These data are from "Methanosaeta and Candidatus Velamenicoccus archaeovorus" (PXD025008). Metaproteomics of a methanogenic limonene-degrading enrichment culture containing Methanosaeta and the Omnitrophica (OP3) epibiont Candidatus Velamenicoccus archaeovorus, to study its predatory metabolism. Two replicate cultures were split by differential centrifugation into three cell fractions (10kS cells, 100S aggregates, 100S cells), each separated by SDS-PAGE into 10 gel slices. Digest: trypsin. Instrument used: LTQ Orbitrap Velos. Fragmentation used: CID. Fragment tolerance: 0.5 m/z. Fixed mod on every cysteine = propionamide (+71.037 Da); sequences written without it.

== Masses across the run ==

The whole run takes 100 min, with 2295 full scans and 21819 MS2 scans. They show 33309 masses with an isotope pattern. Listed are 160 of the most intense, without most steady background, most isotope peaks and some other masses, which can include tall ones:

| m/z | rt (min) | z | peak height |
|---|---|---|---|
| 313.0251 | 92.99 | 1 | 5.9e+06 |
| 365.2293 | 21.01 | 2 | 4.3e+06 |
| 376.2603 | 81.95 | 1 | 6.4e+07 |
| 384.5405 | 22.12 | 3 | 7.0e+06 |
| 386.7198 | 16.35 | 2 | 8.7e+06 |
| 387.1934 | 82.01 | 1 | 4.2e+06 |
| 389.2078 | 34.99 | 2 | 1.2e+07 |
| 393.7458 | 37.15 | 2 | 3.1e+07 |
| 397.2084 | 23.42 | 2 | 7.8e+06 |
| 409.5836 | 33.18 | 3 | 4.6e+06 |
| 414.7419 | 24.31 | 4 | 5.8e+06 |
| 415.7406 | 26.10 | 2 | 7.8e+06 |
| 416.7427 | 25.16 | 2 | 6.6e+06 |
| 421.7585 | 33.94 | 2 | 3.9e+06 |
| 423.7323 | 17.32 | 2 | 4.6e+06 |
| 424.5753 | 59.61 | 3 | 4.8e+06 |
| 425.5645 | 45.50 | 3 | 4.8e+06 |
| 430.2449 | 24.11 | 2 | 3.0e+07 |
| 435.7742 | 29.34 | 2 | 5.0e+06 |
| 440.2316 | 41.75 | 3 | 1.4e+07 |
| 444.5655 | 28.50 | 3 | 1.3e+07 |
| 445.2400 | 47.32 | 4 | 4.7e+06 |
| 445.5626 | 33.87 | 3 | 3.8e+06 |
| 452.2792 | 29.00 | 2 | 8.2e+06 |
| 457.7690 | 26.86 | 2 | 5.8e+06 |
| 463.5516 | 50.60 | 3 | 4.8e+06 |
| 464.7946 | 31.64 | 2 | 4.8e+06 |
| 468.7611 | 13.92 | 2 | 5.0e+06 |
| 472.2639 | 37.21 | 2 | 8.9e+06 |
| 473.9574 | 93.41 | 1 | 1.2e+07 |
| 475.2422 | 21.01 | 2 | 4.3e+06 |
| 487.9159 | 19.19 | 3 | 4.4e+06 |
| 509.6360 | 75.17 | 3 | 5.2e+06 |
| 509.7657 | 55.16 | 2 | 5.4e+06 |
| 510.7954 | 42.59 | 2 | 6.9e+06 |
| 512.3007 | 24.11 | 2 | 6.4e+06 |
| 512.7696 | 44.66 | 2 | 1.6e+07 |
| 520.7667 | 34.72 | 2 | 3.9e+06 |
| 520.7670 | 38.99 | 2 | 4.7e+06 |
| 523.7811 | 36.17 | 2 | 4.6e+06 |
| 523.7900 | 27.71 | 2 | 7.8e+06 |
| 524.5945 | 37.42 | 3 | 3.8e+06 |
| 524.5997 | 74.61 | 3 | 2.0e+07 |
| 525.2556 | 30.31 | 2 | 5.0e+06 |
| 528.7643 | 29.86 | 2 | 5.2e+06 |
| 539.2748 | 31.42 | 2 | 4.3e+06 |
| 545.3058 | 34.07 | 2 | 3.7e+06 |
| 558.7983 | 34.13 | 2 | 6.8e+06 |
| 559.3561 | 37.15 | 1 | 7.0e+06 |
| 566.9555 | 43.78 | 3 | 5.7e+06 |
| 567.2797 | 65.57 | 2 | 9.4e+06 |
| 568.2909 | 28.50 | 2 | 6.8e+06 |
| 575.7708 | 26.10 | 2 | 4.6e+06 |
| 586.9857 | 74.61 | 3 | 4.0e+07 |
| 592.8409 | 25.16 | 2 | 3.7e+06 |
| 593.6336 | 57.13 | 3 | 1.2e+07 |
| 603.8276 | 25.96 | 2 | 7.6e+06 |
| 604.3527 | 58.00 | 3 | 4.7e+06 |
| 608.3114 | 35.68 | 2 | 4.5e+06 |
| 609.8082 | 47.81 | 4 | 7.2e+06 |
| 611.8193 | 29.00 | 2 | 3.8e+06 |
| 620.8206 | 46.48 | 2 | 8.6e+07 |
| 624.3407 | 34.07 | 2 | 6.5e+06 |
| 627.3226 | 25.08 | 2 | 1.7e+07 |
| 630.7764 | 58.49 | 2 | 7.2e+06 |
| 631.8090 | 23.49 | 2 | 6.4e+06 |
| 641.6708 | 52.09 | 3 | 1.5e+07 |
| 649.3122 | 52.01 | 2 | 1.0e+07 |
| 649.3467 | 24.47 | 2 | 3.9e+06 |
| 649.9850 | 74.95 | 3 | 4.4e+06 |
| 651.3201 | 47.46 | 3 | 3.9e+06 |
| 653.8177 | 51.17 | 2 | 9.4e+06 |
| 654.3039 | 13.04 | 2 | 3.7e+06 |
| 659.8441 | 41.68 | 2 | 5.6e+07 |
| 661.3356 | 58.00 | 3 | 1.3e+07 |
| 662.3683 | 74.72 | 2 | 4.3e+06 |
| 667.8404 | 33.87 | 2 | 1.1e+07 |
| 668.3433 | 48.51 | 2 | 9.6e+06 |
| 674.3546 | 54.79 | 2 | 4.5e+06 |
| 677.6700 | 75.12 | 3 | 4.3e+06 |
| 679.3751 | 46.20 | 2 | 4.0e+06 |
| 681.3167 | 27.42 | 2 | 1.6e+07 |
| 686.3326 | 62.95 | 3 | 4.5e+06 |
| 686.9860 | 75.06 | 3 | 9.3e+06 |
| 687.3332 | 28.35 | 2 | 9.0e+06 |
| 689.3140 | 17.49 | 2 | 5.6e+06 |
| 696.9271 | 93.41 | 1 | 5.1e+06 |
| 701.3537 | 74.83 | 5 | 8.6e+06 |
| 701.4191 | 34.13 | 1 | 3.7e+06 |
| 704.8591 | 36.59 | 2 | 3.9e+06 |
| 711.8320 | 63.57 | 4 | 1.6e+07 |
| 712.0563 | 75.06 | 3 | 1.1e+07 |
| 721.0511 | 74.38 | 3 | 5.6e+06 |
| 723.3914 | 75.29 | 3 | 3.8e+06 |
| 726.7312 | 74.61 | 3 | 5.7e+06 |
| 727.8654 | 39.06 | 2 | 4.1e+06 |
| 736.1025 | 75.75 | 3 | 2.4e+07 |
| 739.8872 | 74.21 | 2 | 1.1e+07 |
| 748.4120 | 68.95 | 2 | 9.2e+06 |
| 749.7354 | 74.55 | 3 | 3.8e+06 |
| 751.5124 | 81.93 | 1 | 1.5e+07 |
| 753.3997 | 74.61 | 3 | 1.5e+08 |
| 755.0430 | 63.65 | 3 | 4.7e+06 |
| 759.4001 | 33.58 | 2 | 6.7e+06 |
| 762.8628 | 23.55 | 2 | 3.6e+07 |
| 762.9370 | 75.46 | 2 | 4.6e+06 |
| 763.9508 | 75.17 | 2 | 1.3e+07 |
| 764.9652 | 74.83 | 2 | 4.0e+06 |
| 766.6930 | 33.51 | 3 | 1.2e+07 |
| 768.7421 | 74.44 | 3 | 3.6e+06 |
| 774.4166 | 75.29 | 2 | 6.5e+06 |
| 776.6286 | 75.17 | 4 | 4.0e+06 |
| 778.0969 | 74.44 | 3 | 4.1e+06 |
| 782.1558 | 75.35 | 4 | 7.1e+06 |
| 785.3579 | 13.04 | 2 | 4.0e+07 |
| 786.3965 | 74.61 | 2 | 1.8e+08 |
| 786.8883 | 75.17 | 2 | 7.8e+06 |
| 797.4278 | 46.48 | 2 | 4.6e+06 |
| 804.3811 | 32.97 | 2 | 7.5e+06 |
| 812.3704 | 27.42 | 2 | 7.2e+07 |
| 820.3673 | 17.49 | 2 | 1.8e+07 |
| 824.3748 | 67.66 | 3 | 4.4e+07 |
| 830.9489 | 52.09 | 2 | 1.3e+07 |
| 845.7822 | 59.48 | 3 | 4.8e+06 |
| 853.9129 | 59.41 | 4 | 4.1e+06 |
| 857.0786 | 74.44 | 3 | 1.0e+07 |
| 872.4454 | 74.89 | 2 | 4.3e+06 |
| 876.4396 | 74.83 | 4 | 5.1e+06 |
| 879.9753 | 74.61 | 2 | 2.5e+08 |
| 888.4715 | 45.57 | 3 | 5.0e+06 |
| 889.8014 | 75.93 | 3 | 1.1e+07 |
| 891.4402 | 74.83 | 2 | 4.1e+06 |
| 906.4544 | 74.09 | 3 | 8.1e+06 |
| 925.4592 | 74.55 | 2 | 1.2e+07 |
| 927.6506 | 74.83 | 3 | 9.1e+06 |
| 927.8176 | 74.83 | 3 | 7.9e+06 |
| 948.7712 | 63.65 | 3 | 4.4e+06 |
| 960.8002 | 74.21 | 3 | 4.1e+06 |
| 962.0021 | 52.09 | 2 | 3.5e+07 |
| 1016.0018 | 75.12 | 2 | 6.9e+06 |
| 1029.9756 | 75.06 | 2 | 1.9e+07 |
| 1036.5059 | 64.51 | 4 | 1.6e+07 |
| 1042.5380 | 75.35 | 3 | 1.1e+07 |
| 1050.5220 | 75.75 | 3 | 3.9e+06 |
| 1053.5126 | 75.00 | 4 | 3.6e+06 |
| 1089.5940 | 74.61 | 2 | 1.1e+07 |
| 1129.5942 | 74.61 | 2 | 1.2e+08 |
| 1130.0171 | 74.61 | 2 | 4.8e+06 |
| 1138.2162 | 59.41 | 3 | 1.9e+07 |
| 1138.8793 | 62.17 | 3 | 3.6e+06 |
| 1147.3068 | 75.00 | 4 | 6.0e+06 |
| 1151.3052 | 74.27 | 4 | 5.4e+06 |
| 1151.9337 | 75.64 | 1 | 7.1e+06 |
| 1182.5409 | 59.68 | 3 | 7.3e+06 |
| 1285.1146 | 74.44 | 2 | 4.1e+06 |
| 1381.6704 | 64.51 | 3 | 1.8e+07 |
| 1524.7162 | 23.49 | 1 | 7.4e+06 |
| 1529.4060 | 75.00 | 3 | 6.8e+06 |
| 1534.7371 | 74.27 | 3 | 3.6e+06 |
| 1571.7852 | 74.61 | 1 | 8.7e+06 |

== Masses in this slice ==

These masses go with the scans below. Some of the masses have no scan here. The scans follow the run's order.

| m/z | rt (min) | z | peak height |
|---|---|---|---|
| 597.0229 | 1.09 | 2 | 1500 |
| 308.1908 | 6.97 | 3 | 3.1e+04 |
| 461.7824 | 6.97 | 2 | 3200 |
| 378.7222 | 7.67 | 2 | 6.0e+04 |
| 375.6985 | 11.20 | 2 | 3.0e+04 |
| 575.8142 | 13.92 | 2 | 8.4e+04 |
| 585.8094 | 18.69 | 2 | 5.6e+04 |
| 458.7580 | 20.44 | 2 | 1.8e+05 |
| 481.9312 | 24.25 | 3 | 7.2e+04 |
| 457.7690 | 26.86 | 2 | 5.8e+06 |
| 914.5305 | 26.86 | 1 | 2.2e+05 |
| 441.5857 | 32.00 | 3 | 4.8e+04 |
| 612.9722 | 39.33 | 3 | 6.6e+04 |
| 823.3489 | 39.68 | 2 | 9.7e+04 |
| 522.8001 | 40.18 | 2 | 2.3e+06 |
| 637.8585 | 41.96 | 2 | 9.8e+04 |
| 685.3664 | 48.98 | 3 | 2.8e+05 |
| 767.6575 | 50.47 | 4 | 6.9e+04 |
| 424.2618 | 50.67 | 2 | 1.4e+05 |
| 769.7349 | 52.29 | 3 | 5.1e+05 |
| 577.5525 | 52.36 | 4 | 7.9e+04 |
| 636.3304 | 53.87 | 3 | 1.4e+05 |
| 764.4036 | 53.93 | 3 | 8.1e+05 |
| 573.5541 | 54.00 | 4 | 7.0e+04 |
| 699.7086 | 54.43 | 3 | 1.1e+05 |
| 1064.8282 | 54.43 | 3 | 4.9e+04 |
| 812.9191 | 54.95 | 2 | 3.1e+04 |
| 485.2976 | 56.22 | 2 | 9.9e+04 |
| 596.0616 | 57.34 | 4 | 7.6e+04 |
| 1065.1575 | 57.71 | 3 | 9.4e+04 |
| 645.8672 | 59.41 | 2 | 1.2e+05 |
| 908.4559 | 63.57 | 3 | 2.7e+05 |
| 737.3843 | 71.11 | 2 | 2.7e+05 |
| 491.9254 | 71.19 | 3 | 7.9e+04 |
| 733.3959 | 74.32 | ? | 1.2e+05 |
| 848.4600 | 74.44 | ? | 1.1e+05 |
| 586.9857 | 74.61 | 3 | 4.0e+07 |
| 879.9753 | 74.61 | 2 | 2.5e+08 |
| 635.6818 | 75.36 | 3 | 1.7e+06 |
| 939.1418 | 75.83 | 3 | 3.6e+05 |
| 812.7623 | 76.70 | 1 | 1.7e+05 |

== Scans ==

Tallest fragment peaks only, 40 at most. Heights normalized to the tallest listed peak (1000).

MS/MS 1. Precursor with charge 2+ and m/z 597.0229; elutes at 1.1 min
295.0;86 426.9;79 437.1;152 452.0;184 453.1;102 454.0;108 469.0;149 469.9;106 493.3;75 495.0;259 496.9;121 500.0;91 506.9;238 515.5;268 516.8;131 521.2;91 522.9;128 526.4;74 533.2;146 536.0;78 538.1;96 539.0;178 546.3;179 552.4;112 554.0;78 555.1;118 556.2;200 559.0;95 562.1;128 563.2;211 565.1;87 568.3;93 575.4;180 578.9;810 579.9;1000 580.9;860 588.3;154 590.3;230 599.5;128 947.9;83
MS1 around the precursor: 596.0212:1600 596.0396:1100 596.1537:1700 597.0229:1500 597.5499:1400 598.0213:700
Candidates, best first: no reliable match

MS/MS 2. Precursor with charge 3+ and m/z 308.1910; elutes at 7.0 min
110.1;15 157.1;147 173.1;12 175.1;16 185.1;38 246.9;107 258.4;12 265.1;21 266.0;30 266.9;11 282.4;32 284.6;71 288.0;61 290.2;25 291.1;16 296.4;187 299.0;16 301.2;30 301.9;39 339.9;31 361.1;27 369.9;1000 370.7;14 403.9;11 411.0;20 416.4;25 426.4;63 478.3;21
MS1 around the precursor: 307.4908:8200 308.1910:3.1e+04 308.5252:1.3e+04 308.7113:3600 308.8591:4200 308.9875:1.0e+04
Candidates, best first:
1) AIHNALKR [very strong, 99%]
Marked peaks: 157.1 (a2 or y1-18), 185.1 (b2), 246.9 (y6(3+)), 301.2 (y5(2+)), 369.9 (y6(2+)), 416.4 (y3), 426.4 (y7(2+))

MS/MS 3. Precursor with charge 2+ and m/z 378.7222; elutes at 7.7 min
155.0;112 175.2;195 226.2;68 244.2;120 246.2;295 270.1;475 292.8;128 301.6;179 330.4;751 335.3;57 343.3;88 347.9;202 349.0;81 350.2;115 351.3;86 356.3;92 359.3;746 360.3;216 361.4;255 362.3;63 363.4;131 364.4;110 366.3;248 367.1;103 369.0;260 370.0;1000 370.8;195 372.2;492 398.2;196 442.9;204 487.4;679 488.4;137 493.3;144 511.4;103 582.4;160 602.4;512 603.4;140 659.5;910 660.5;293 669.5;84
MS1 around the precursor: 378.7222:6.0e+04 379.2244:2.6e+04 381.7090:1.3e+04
Candidates, best first:
1) PGDKLAR [very strong, 99%]
Marked peaks: 155.0 (b2), 175.2 (y1), 244.2 (y4(2+)), 246.2 (y2), 270.1 (b3), 330.4 (y6(2+)), 359.3 (y3), 360.3 (y3 M+1), 370.0 (parent-18(2+)), 398.2 (b4), 487.4 (y4), 488.4 (y4 M+1), 493.3 (b5-18), 511.4 (b5), 582.4 (b6), 602.4 (y5), 603.4 (y5 M+1), 659.5 (y6), 660.5 (y6 M+1)

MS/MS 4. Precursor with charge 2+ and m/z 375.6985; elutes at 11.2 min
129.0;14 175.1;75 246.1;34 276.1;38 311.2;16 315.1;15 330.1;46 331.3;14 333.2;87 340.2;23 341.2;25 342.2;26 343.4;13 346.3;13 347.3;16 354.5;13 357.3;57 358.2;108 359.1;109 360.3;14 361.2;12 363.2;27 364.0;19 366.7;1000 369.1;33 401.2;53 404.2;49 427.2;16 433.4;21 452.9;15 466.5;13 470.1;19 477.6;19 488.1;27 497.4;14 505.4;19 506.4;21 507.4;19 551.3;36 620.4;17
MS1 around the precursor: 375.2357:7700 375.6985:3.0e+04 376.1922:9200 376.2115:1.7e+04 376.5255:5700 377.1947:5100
Candidates, best first:
1) QAFASAR [very strong, 99%]
Marked peaks: 175.1 (y1), 246.1 (y2), 276.1 (y5(2+)), 330.1 (b3-17), 333.2 (y3), 366.7 (parent-18(2+)), 401.2 (b4-17), 404.2 (y4), 488.1 (b5-17), 551.3 (y5)

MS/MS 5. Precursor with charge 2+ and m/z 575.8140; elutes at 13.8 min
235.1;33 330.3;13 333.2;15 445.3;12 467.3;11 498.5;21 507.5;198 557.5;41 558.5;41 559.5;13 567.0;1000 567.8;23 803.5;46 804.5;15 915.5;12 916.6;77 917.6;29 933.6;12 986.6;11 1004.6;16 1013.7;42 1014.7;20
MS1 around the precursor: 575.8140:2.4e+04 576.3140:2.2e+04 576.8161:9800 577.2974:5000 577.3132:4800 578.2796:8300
Candidates, best first:
1) HPITQENIAK [very strong, 99%]
Marked peaks: 235.1 (b2), 330.3 (b3-18), 445.3 (y4), 498.5 (y9-18(2+)), 507.5 (y9(2+)), 567.0 (parent-18(2+)), 915.5 (b8-18), 933.6 (b8), 986.6 (b9-18), 1004.6 (b9), 1013.7 (y9), 1014.7 (y9 M+1)

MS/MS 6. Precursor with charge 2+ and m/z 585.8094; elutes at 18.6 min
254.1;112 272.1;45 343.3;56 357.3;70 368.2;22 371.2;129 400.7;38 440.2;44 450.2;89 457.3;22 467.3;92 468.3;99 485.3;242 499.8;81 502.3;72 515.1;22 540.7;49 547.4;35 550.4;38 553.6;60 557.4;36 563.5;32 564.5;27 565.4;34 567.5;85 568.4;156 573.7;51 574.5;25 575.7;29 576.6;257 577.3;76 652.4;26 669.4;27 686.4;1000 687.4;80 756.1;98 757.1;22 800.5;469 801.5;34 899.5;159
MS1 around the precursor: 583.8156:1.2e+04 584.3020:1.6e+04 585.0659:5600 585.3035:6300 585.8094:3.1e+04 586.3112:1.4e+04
Candidates, best first:
1) ATVVNPSPTER [very strong, 99%]
Marked peaks: 254.1 (b3-18), 272.1 (b3), 343.3 (a4), 371.2 (b4), 400.7 (y7(2+)), 450.2 (y8(2+)), 457.3 (a5), 467.3 (b5-18), 468.3 (b5-17), 485.3 (b5), 499.8 (y9(2+)), 502.3 (y4), 550.4 (y10(2+)), 565.4 (b6-17), 576.6 (parent-18(2+)), 652.4 (b7-17), 686.4 (y6), 687.4 (y6 M+1), 800.5 (y7), 801.5 (y7 M+1), 899.5 (y8)

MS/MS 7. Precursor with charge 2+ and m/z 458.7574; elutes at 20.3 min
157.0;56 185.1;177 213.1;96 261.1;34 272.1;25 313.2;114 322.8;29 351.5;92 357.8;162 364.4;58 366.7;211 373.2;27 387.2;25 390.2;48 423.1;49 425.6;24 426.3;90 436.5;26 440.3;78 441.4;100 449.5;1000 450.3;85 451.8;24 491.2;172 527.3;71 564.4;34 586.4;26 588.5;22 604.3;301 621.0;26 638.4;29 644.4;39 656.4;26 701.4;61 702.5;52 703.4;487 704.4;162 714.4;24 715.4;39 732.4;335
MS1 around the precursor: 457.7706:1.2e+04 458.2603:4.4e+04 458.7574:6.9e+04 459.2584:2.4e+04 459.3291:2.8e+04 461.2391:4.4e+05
Candidates, best first:
1) ALQLTENK [very strong, 99%]
Marked peaks: 185.1 (b2), 261.1 (y2), 313.2 (b3), 357.8 (y6-18(2+)), 366.7 (y6(2+)), 373.2 (y3-17), 390.2 (y3), 426.3 (b4), 449.5 (parent-18(2+)), 491.2 (y4), 527.3 (b5), 586.4 (y5-18), 604.3 (y5), 638.4 (b6-18), 656.4 (b6), 714.4 (y6-18), 715.4 (y6-17), 732.4 (y6)

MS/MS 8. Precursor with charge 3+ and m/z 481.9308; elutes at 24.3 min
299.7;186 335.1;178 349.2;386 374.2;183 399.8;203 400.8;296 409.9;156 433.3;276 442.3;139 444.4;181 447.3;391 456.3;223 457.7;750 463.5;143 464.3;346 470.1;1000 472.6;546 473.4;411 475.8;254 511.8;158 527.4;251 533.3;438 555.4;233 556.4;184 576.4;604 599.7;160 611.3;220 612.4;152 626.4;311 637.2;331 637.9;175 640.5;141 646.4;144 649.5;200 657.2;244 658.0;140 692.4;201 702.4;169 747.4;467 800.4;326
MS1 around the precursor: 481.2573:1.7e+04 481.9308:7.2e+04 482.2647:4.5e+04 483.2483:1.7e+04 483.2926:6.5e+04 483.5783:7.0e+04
Candidates, best first:
1) LREQVATLEEQK [very strong, 99%]
Marked peaks: 349.2 (b6(2+)), 374.2 (y6(2+)), 399.8 (b7(2+)), 409.9 (y7(2+)), 456.3 (b8(2+)), 511.8 (b9-18(2+)), 527.4 (b4), 533.3 (y4), 626.4 (b5), 640.5 (b11-18(2+)), 646.4 (y5), 649.5 (b11(2+)), 747.4 (y6)

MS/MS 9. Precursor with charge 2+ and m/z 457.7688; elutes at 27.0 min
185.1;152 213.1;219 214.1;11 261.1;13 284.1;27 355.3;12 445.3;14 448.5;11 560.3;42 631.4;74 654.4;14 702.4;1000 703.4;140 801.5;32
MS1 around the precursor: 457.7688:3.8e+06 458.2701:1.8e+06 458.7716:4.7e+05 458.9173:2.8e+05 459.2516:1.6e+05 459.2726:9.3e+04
Candidates, best first:
1) IVAADLAGGK [very strong, 99%]
Marked peaks: 185.1 (a2), 213.1 (b2), 261.1 (y3), 284.1 (b3), 355.3 (b4), 445.3 (y5), 560.3 (y6), 631.4 (y7), 654.4 (b7), 702.4 (y8), 703.4 (y8 M+1), 801.5 (y9)

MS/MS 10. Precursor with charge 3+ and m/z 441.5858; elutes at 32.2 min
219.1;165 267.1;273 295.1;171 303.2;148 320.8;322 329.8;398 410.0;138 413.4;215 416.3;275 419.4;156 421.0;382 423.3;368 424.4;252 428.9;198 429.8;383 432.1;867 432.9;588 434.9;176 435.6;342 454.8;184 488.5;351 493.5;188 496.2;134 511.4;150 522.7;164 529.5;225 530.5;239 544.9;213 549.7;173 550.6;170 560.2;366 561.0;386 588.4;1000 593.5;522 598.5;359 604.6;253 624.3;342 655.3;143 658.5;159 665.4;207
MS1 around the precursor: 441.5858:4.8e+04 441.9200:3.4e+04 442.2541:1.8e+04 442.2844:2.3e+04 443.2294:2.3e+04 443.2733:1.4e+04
Candidates, best first:
1) HSITPEELIKR [very strong, 99%]
Marked peaks: 303.2 (y2), 329.8 (y5(2+)), 416.3 (y3), 435.6 (parent-18(3+)), 493.5 (y8(2+)), 529.5 (y4), 593.5 (y10(2+)), 658.5 (y5), 665.4 (b6)

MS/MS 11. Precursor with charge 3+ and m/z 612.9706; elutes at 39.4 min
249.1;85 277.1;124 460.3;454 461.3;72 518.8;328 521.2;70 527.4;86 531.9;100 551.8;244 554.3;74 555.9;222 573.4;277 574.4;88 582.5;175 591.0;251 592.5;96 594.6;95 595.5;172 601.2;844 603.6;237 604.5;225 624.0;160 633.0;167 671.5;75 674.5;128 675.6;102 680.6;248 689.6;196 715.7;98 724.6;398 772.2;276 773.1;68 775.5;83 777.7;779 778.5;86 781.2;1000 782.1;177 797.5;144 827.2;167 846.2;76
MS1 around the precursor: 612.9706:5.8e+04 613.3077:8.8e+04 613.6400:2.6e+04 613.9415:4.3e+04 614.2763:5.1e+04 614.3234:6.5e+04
Candidates, best first:
1) FEIGREQSDTTIGEVR [strong, 90%]
Marked peaks: 249.1 (a2), 277.1 (b2), 460.3 (y4), 461.3 (y4 M+1), 521.2 (y14(3+)), 531.9 (b9(2+)), 573.4 (y5), 574.4 (y5 M+1), 582.5 (b10(2+)), 624.0 (b11-18(2+)), 633.0 (b11(2+)), 674.5 (y6), 680.6 (b12-18(2+)), 689.6 (b12(2+)), 724.6 (y13(2+)), 775.5 (y7), 781.2 (y14(2+))

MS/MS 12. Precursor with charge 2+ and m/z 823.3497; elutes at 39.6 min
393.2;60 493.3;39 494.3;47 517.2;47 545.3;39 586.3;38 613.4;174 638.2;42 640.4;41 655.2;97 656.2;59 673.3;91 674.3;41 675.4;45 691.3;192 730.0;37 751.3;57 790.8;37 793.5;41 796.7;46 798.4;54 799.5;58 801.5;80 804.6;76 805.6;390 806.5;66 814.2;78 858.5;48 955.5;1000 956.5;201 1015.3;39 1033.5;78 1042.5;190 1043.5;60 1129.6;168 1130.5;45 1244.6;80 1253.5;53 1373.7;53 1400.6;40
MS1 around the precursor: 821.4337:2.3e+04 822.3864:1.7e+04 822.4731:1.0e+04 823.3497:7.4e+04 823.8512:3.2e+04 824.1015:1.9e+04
Candidates, best first:
1) SGQEDSSPGGMGYFAR [very strong, 99%]
Marked peaks: 393.2 (y3), 517.2 (b5), 586.3 (b6-18), 613.4 (y5), 673.3 (b7-18), 691.3 (b7), 751.3 (y14(2+)), 801.5 (y7), 858.5 (y8), 955.5 (y9), 956.5 (y9 M+1), 1033.5 (b11), 1042.5 (y10), 1043.5 (y10 M+1), 1129.6 (y11), 1130.5 (y11 M+1), 1244.6 (y12), 1253.5 (b13), 1373.7 (y13), 1400.6 (b14)

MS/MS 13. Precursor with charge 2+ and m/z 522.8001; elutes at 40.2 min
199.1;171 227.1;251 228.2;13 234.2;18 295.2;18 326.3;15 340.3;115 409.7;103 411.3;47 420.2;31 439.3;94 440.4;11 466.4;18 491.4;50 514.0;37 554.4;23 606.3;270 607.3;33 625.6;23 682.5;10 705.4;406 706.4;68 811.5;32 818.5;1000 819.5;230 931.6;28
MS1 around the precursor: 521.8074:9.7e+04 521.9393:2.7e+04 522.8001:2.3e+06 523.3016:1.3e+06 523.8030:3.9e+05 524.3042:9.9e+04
Candidates, best first:
1) LLLVDAGESK [very strong, 99%]
Marked peaks: 199.1 (a2), 227.1 (b2), 234.2 (y2), 340.3 (b3), 409.7 (y8(2+)), 411.3 (a4), 420.2 (y4), 439.3 (b4), 440.4 (b4 M+1), 491.4 (y5), 514.0 (parent-18(2+)), 554.4 (b5), 606.3 (y6), 607.3 (y6 M+1), 625.6 (b6), 682.5 (b7), 705.4 (y7), 706.4 (y7 M+1), 811.5 (b8), 818.5 (y8), 819.5 (y8 M+1), 931.6 (y9)

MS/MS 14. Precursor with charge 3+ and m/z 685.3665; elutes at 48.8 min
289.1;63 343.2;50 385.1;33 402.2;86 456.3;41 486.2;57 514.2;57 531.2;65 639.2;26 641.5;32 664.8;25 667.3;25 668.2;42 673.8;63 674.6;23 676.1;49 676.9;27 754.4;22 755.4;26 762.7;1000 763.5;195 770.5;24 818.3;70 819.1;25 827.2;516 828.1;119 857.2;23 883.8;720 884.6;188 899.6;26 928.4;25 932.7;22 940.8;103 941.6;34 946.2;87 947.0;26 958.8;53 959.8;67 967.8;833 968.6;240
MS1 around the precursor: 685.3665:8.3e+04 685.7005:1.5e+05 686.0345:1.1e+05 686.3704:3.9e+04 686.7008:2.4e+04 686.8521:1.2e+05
Candidates, best first:
1) CNLEPTVEVVEEGKIPVK [very strong, 99%]
Marked peaks: 289.1 (b2), 343.2 (y3), 385.1 (b3-17), 402.2 (b3), 456.3 (y4), 514.2 (b4-17), 531.2 (b4), 641.5 (y6), 762.7 (y14(2+)), 770.5 (y7), 827.2 (y15(2+)), 883.8 (y16(2+)), 899.6 (y8), 940.8 (y17(2+)), 946.2 (b17-17(2+))

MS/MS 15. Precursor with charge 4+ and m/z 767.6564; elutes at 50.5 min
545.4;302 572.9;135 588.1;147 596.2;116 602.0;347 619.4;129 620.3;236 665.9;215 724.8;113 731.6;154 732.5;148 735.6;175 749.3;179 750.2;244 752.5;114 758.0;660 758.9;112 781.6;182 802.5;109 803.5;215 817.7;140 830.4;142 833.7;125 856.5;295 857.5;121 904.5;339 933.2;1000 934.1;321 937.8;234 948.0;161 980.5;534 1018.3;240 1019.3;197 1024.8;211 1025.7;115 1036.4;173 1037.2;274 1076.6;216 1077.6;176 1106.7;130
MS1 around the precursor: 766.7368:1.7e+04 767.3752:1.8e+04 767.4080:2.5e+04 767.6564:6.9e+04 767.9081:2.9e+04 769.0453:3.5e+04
Candidates, best first:
1) KPMPDIAAAHGIPYVATASVGYPQDIQKK selected as M+1 [strong, 95%]
Marked peaks: 545.4 (b11(2+)), 602.0 (b12(2+)), 781.6 (b15(2+)), 833.7 (y24(3+)), 856.5 (y7), 857.5 (y7 M+1), 904.5 (y26(3+)), 933.2 (y17(2+)), 948.0 (y27(3+)), 980.5 (y28(3+) or y18-18(2+)), 1018.3 (y19(2+)), 1024.8 (b21(2+)), 1076.6 (y9), 1077.6 (y9 M+1)

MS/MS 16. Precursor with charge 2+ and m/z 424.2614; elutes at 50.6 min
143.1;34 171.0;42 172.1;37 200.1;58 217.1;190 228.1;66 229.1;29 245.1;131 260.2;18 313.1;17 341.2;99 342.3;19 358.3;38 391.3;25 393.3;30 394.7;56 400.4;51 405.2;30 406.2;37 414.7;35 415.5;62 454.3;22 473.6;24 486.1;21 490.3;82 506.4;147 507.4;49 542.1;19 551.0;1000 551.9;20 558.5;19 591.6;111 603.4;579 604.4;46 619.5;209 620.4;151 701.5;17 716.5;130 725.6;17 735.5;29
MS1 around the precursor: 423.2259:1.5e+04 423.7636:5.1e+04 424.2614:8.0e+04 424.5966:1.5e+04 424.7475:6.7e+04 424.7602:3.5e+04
Candidates, best first:
1) MLLVMIK [very strong, 99%]
Marked peaks: 217.1 (a2), 228.1 (b2-17), 245.1 (b2), 260.2 (y2), 341.2 (b3-17), 358.3 (b3), 391.3 (y3), 490.3 (y4), 603.4 (y5), 604.4 (y5 M+1), 701.5 (b6), 716.5 (y6)

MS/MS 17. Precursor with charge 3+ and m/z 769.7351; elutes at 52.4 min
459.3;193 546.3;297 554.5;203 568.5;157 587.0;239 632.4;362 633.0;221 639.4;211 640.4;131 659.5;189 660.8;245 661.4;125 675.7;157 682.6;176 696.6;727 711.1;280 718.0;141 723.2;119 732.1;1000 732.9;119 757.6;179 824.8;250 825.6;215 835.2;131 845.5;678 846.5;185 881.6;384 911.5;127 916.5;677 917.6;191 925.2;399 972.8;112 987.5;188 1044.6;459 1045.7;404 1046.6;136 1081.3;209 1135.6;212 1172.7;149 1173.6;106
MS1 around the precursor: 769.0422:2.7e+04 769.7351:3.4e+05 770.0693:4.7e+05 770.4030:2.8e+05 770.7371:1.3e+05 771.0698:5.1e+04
Candidates, best first:
1) IM(ox)IHQPWGGVQGAAADISIQAK [very strong, 99%]
Marked peaks: 459.3 (y4), 546.3 (y5), 568.5 (b10(2+)), 587.0 (y12(2+)), 632.4 (b11(2+)), 639.4 (b5 or y19-18(3+)), 659.5 (y6), 660.8 (b12(2+)), 696.6 (b13(2+)), 732.1 (b14(2+)), 824.8 (b16(2+)), 835.2 (y17(2+)), 845.5 (y8), 846.5 (y8 M+1), 881.6 (b17(2+)), 916.5 (y9), 917.6 (y9 M+1), 925.2 (b18(2+)), 987.5 (y10), 1044.6 (y11), 1081.3 (b21(2+)), 1135.6 (b10), 1172.7 (y12), 1173.6 (y12 M+1)

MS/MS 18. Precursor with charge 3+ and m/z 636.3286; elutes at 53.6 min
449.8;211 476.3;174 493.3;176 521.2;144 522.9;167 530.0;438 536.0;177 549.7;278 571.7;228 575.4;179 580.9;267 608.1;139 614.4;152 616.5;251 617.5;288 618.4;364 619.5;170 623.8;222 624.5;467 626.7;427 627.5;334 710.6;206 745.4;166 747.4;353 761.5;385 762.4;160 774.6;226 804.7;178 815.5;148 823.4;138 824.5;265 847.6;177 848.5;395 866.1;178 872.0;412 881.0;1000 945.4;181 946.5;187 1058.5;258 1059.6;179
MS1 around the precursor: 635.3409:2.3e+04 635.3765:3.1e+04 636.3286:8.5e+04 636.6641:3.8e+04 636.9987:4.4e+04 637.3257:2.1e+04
Candidates, best first:
1) GTGDKTTIGDLTMEQVLK [very strong, 99%]
Marked peaks: 530.0 (b11(2+) or y9-18(2+)), 580.9 (b12(2+)), 616.5 (y5), 623.8 (y11(2+)), 747.4 (y6), 815.5 (b16-18(2+)), 824.5 (b16(2+)), 848.5 (y7), 866.1 (y16-18(2+)), 872.0 (b17-18(2+)), 881.0 (b17(2+)), 946.5 (b10)

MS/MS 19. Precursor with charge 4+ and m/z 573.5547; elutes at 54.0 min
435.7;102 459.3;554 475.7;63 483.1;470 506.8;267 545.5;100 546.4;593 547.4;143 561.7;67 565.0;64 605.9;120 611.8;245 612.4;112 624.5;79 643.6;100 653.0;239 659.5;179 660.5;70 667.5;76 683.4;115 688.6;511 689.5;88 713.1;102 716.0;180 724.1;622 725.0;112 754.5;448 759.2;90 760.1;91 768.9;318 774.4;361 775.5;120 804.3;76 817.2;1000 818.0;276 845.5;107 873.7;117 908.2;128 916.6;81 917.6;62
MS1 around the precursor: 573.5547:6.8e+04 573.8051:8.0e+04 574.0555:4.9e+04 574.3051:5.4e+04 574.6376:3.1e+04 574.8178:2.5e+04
Relative to scan 17, this peptide measures about 15.99 Da lighter. Shared peaks include scan 17's y4, y5, y6, y8 and y9. Shifted by that mass, divided by the ion's charge: scan 17's b11(2+) to 624.5, b12(2+) to 653.0, b13(2+) to 688.6, b14(2+) to 724.1, b16(2+) to 817.2.
Candidates, best first:
1) IMIHQPWGGVQGAAADISIQAK [strong, 90%]
Marked peaks: 459.3 (y4), 546.4 (y5), 547.4 (y5 M+1), 624.5 (b11(2+)), 653.0 (b12(2+)), 659.5 (y6), 660.5 (y6 M+1), 688.6 (b13(2+)), 724.1 (b14(2+)), 774.4 (y7), 775.5 (y7 M+1), 817.2 (b16(2+)), 845.5 (y8), 873.7 (b17(2+)), 908.2 (b18-18(2+)), 916.6 (y9)

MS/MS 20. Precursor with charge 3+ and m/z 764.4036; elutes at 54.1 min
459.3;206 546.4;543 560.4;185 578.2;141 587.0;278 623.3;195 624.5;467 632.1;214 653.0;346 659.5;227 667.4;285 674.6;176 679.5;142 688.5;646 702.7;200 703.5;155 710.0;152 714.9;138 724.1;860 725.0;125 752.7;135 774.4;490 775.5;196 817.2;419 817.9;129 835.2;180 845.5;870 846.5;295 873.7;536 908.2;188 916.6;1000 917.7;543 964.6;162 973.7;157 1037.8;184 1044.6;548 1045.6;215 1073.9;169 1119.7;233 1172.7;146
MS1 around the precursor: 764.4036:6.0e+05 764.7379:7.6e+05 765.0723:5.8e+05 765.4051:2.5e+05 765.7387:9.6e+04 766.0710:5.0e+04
The same neutral mass as scan 19, in a different charge state and at about the same time. Shared peaks include scan 19's b16(2+), b17(2+), y4, y5, y6, y7, y8 and y9.
Candidates, best first:
1) IMIHQPWGGVQGAAADISIQAK [very strong, 99%]
Marked peaks: 459.3 (y4), 546.4 (y5), 560.4 (b10(2+)), 587.0 (y12(2+)), 623.3 (b5), 624.5 (b11(2+)), 653.0 (b12(2+)), 659.5 (y6), 679.5 (b13-18(2+)), 688.5 (b13(2+)), 714.9 (b14-18(2+)), 724.1 (b14(2+)), 774.4 (y7), 775.5 (y7 M+1), 817.2 (b16(2+)), 835.2 (y17(2+)), 845.5 (y8), 846.5 (y8 M+1), 873.7 (b17(2+)), 916.6 (y9), 917.7 (y9 M+1), 964.6 (b19-18(2+)), 973.7 (b19(2+)), 1037.8 (b20(2+)), 1044.6 (y11), 1045.6 (y11 M+1), 1119.7 (b10), 1172.7 (y12)

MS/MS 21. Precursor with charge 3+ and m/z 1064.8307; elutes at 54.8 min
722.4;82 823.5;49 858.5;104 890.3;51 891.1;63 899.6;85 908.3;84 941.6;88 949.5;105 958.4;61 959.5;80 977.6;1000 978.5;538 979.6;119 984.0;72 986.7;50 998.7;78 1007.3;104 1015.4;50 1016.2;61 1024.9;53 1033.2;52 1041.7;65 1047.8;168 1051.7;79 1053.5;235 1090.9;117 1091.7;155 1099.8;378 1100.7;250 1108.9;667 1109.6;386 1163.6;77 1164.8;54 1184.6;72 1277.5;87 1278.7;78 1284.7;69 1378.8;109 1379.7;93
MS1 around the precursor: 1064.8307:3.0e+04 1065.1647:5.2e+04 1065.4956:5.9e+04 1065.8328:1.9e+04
Candidates, best first:
1) AFTGLHGNGTLDSSGNADVTNWPGTGATGGGFR [strong, 90%]
Marked peaks: 722.4 (y8), 823.5 (y9), 858.5 (b18(2+)), 908.3 (b19(2+)), 949.5 (b20-18(2+)), 959.5 (y11-18), 977.6 (y11), 978.5 (y11 M+1), 1053.5 (y22-18(2+)), 1099.8 (b22-18(2+)), 1108.9 (b22(2+)), 1163.6 (y12), 1164.8 (y12 M+1), 1184.6 (b12), 1277.5 (y13), 1378.8 (y14), 1379.7 (y14 M+1)

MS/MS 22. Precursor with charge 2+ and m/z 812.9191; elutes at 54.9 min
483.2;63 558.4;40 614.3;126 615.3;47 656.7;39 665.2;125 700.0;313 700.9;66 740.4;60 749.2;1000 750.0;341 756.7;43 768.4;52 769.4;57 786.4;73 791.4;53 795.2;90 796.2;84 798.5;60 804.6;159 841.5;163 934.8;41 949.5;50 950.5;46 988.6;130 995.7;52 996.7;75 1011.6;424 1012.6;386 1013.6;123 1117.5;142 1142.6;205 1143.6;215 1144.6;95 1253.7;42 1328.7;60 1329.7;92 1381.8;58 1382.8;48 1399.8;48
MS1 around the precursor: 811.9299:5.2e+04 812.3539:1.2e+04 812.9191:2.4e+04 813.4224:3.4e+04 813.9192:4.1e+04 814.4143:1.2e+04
Candidates, best first:
1) GAPAWMPNEIWKPK [very strong, 99%]
Marked peaks: 483.2 (b5), 558.4 (y4), 614.3 (b6), 615.3 (b6 M+1), 665.2 (y10(2+)), 749.2 (y12(2+)), 1011.6 (y8), 1142.6 (y9), 1253.7 (b11), 1328.7 (y10), 1399.8 (y11)

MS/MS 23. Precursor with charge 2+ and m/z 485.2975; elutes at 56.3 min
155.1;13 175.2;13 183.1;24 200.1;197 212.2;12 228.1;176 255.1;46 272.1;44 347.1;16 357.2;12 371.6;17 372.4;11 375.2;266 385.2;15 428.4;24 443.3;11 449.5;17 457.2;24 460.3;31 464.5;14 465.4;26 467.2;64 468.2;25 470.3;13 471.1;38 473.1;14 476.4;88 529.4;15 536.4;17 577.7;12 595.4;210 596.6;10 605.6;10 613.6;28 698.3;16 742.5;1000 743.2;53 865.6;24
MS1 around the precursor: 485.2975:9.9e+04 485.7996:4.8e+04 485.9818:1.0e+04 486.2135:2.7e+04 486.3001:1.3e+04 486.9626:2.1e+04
Candidates, best first:
1) NIFLPLPR [very strong, 99%]
Marked peaks: 200.1 (a2), 228.1 (b2), 255.1 (y2-17), 272.1 (y2), 375.2 (b3), 428.4 (y7(2+)), 460.3 (a4), 465.4 (y4-17), 471.1 (b4-17), 476.4 (parent-18(2+)), 595.4 (y5), 596.6 (y5 M+1), 742.5 (y6)

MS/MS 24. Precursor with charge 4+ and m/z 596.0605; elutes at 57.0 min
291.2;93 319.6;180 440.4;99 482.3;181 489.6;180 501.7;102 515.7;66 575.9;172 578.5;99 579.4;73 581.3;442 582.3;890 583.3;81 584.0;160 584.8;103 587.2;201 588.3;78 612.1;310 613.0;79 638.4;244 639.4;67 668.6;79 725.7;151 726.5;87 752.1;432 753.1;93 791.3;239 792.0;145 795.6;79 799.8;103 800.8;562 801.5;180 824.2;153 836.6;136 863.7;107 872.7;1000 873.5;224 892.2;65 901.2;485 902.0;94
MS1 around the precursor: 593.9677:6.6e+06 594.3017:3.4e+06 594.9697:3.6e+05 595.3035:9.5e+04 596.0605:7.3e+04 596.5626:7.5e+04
Candidates, best first:
1) RGPGGGVGPGSPVEM(ox)LADRLDLSK [strong, 90%]
Marked peaks: 291.2 (b7(2+)), 319.6 (b8(2+)), 440.4 (b11(2+)), 482.3 (b6), 515.7 (y9(2+)), 581.3 (b7), 582.3 (y16(3+)), 638.4 (b8), 639.4 (b8 M+1), 752.1 (y13(2+)), 795.6 (y14(2+)), 824.2 (y15(2+)), 872.7 (y16(2+)), 892.2 (y17-18(2+)), 901.2 (y17(2+))

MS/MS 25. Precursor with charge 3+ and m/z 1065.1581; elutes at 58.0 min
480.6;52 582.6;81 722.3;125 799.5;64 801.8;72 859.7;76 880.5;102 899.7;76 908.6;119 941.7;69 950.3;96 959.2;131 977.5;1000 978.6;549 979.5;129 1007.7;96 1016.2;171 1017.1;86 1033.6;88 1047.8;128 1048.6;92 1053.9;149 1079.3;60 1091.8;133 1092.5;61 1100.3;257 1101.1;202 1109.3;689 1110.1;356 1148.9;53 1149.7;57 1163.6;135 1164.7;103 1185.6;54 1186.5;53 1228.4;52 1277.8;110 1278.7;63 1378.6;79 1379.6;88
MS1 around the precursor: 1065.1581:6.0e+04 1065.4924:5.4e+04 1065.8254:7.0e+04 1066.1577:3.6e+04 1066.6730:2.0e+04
Relative to scan 21, this peptide measures about 0.98 Da heavier. Recurring here: that scan's b19(2+), b22(2+), y8, y11, y12, y13 and y14.
Candidates, best first:
1) AFTGLHGN(deam)GTLDSSGNADVTNWPGTGATGGGFR [moderate, 70%]
Marked peaks: 582.6 (y12(2+)), 722.3 (y8), 799.5 (b8), 880.5 (y10), 908.6 (b19(2+)), 959.2 (b20(2+)), 977.5 (y11), 978.6 (y11 M+1), 1016.2 (b21(2+)), 1109.3 (b22(2+)), 1163.6 (y12), 1164.7 (y12 M+1), 1185.6 (b12), 1277.8 (y13), 1278.7 (y13 M+1), 1378.6 (y14), 1379.6 (b29(2+))

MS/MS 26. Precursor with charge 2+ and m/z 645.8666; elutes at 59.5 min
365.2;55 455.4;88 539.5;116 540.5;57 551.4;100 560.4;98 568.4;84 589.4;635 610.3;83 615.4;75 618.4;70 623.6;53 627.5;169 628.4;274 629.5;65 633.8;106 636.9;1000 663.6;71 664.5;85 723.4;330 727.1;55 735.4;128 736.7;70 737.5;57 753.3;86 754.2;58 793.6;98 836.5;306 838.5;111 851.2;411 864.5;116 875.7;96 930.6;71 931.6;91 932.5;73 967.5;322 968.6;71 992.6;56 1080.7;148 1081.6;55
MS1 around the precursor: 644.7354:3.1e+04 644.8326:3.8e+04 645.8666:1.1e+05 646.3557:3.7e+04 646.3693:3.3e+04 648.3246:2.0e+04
Candidates, best first:
1) IPIMLYNIASR [very strong, 99%]
Marked peaks: 455.4 (b4), 560.4 (y5), 568.4 (b5), 589.4 (y10(2+)), 636.9 (parent-18(2+)), 723.4 (y6), 836.5 (y7), 930.6 (a8), 967.5 (y8), 968.6 (y8 M+1), 1080.7 (y9), 1081.6 (y9 M+1)

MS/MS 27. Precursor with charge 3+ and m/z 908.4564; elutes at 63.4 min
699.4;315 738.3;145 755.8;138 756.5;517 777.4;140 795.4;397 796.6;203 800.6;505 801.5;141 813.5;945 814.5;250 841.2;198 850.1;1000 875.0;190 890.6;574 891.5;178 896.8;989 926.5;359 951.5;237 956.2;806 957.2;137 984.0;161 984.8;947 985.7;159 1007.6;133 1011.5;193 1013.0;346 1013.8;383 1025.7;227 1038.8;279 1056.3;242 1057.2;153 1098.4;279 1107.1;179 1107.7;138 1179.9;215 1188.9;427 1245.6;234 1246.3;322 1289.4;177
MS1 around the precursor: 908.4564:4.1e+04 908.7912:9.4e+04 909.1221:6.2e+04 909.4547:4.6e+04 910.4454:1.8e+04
Candidates, best first:
1) NVFQAKPDDVLDADAVVLGGSTYNSK [strong, 90%]
Marked peaks: 699.4 (y6), 756.5 (y7), 800.6 (b15(2+)), 813.5 (y8), 814.5 (y8 M+1), 841.2 (b16-18(2+)), 850.1 (b16(2+)), 926.5 (y9), 956.2 (b18(2+)), 984.8 (b19(2+)), 1007.6 (y10-18), 1013.0 (b20(2+)), 1025.7 (y10), 1098.4 (b22-18(2+)), 1107.1 (b22(2+)), 1179.9 (b23-18(2+)), 1188.9 (b23(2+)), 1245.6 (b24(2+)), 1289.4 (b25(2+))

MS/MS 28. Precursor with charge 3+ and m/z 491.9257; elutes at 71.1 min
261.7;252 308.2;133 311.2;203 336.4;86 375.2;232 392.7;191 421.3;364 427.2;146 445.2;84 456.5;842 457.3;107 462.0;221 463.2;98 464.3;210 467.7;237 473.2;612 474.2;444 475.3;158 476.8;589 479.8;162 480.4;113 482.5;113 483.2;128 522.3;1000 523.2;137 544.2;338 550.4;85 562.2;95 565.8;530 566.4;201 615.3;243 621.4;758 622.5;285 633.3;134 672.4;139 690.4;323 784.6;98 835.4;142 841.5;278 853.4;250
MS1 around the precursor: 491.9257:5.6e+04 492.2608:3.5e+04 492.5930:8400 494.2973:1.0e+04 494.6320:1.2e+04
Candidates, best first:
1) ETIFAAGYVFLDK [very strong, 99%]
Marked peaks: 261.7 (y4(2+)), 308.2 (b6-18(2+)), 311.2 (y5(2+)), 375.2 (y3), 392.7 (y6(2+)), 421.3 (y7(2+)), 427.2 (b8(2+)), 456.5 (y8(2+)), 476.8 (b9(2+)), 522.3 (y4), 523.2 (y4 M+1), 544.2 (b5-18), 550.4 (b10(2+)), 562.2 (b5), 565.8 (y10(2+)), 621.4 (y5), 633.3 (b6), 672.4 (b7-18), 690.4 (b7), 835.4 (b8-18), 841.5 (y7), 853.4 (b8)

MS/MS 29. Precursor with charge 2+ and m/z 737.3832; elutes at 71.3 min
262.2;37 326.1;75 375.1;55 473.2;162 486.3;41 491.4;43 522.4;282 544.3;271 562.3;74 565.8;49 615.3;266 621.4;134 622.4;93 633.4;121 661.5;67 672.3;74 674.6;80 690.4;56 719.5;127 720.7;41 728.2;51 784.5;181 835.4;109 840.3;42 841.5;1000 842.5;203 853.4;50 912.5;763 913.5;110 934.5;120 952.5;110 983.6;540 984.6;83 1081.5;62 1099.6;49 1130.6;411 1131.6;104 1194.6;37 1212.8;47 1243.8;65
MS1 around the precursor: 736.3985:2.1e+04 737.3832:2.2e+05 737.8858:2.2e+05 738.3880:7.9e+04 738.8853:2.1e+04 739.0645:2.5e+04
The same neutral mass as scan 28, at another charge and at about the same time. Recurring here: scan 28's b6, b7, b8, y3, y4, y5, y7 and y10(2+).
Candidates, best first:
1) ETIFAAGYVFLDK [very strong, 99%]
Marked peaks: 262.2 (y2), 326.1 (b3-18), 375.1 (y3), 473.2 (b4-18), 491.4 (b4), 522.4 (y4), 544.3 (b5-18), 562.3 (b5), 565.8 (y10(2+)), 615.3 (b6-18), 621.4 (y5), 633.4 (b6), 672.3 (b7-18), 690.4 (b7), 784.5 (y6), 835.4 (b8-18), 841.5 (y7), 842.5 (y7 M+1), 853.4 (b8), 912.5 (y8), 913.5 (y8 M+1), 934.5 (b9-18), 952.5 (b9), 983.6 (y9), 984.6 (y9 M+1), 1081.5 (b10-18), 1099.6 (b10), 1130.6 (y10), 1131.6 (y10 M+1), 1194.6 (b11-18), 1212.8 (b11), 1243.8 (y11)

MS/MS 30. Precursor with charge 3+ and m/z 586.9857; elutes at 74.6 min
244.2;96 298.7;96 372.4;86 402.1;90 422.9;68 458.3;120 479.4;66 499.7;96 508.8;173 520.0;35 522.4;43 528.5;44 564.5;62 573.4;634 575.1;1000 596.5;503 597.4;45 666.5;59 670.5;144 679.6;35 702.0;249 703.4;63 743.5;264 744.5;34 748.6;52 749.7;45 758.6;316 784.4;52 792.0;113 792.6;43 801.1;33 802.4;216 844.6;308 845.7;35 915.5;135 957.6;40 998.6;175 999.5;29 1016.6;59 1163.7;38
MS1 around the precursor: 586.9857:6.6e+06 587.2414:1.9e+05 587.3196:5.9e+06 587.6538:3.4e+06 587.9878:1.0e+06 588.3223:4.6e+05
Candidates, best first:
1) TGSGVWDVLTFPAAIPK [very strong, 99%]
Marked peaks: 244.2 (y2), 298.7 (y6(2+)), 372.4 (y7(2+)), 402.1 (b8(2+)), 422.9 (y8(2+)), 458.3 (b9(2+)), 479.4 (y9(2+)), 508.8 (b10(2+)), 520.0 (y10-18(2+)), 573.4 (b11-18(2+)), 596.5 (y6), 597.4 (y6 M+1), 666.5 (b13(2+)), 670.5 (y12-18(2+)), 679.6 (y12(2+)), 702.0 (b14(2+)), 703.4 (b7), 743.5 (y7), 744.5 (y7 M+1), 748.6 (y14-18(2+)), 758.6 (b15(2+)), 784.4 (b8-18), 792.0 (y15-18(2+)), 801.1 (y15(2+)), 802.4 (b8), 844.6 (y8), 845.7 (y8 M+1), 915.5 (b9), 957.6 (y9), 998.6 (b10-18), 999.5 (b10-18 M+1), 1016.6 (b10), 1163.7 (b11)

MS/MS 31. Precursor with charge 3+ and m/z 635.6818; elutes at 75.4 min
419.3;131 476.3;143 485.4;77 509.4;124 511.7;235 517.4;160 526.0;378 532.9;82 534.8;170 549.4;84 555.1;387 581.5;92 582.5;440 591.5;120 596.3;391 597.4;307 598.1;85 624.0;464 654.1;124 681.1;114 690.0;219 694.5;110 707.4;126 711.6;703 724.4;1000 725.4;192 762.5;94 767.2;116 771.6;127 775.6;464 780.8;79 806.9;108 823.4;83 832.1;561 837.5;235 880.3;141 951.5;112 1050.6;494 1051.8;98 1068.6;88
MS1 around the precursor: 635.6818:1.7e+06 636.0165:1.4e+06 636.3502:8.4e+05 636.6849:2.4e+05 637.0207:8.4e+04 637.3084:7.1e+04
Candidates, best first:
1) EILQDIEKVIQSYAQK [very strong, 99%]
Marked peaks: 419.3 (y7(2+)), 476.3 (b8-18(2+)), 485.4 (b8(2+)), 509.4 (y4), 526.0 (b9-18(2+)), 532.9 (y9(2+)), 534.8 (b9(2+)), 555.1 (y14(3+)), 582.5 (b10-18(2+) or b5-17), 591.5 (b10(2+)), 596.3 (y5), 654.1 (y11(2+)), 690.0 (b12-18(2+)), 694.5 (b6-18), 707.4 (y6-17), 711.6 (y12(2+)), 724.4 (y6), 725.4 (y6 M+1), 771.6 (b13-18(2+)), 775.6 (y13(2+)), 780.8 (b13(2+)), 832.1 (y14(2+)), 837.5 (y7), 880.3 (b15(2+)), 1068.6 (b9)

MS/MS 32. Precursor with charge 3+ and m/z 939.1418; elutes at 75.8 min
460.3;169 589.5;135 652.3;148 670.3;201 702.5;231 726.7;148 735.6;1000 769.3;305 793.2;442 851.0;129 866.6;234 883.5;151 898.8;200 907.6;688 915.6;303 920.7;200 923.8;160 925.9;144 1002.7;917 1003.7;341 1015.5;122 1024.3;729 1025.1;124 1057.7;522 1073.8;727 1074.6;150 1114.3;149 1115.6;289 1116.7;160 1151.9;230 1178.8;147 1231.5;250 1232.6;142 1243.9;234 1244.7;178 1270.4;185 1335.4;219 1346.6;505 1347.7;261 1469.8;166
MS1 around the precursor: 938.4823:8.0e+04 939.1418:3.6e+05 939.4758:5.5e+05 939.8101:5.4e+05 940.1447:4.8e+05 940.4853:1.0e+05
Candidates, best first:
1) EAQGQGVVNSNFDPEQISNVLESILK [very strong, 99%]
Marked peaks: 460.3 (y4), 589.5 (y5), 652.3 (b7-18), 670.3 (b7), 702.5 (y6), 735.6 (y13(2+)), 769.3 (b8), 793.2 (y14(2+)), 851.0 (b16(2+)), 866.6 (y15(2+)), 883.5 (b9), 907.6 (b17(2+)), 915.6 (y8), 923.8 (y16(2+)), 1002.7 (y9), 1003.7 (y9 M+1), 1015.5 (y18-17(2+) or y18-18(2+)), 1024.3 (y18(2+)), 1057.7 (b20(2+)), 1073.8 (y19(2+)), 1114.3 (b21(2+) or y20-18(2+)), 1115.6 (y10), 1116.7 (y10 M+1), 1151.9 (y21(2+)), 1178.8 (b22(2+)), 1231.5 (b12), 1232.6 (b12 M+1), 1243.9 (y11 or y23(2+)), 1335.4 (b25(2+)), 1346.6 (b13), 1347.7 (b13 M+1), 1469.8 (y13)

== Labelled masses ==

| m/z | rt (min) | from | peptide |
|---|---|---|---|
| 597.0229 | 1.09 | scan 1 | not assigned |
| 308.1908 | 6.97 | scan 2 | AIHNALKR |
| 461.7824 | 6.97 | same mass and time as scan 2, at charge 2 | AIHNALKR |
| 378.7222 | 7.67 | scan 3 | PGDKLAR |
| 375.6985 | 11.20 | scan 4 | QAFASAR |
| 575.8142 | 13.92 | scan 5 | HPITQENIAK |
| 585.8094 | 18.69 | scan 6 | ATVVNPSPTER |
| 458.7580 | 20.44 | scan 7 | ALQLTENK |
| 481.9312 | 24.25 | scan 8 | LREQVATLEEQK |
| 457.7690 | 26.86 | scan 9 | IVAADLAGGK |
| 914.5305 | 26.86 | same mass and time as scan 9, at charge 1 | IVAADLAGGK |
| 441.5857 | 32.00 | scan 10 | HSITPEELIKR |
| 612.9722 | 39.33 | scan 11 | FEIGREQSDTTIGEVR |
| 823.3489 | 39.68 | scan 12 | SGQEDSSPGGMGYFAR |
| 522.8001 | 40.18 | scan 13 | LLLVDAGESK |
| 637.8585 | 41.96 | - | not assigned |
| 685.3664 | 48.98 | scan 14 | CNLEPTVEVVEEGKIPVK |
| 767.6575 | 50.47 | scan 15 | KPMPDIAAAHGIPYVATASVGYPQDIQKK selected as M+1 |
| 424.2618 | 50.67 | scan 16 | MLLVMIK |
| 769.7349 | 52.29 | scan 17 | IM(ox)IHQPWGGVQGAAADISIQAK |
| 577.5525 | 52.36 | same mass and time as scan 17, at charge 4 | IM(ox)IHQPWGGVQGAAADISIQAK |
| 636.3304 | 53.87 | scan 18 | GTGDKTTIGDLTMEQVLK |
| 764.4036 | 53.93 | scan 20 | IMIHQPWGGVQGAAADISIQAK |
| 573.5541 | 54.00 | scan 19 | IMIHQPWGGVQGAAADISIQAK |
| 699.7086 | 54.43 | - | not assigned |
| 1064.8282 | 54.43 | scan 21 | AFTGLHGNGTLDSSGNADVTNWPGTGATGGGFR |
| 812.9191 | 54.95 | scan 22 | GAPAWMPNEIWKPK |
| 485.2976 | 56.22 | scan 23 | NIFLPLPR |
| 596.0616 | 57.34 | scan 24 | RGPGGGVGPGSPVEM(ox)LADRLDLSK |
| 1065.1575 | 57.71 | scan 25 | AFTGLHGN(deam)GTLDSSGNADVTNWPGTGATGGGFR (uncertain) |
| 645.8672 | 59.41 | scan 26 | IPIMLYNIASR |
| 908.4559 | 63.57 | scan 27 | NVFQAKPDDVLDADAVVLGGSTYNSK |
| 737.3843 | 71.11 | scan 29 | ETIFAAGYVFLDK |
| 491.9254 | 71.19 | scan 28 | ETIFAAGYVFLDK |
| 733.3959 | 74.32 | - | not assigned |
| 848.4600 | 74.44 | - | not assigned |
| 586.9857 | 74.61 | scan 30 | TGSGVWDVLTFPAAIPK |
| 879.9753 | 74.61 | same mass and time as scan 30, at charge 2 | TGSGVWDVLTFPAAIPK |
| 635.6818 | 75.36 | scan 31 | EILQDIEKVIQSYAQK |
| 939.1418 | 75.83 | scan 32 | EAQGQGVVNSNFDPEQISNVLESILK |
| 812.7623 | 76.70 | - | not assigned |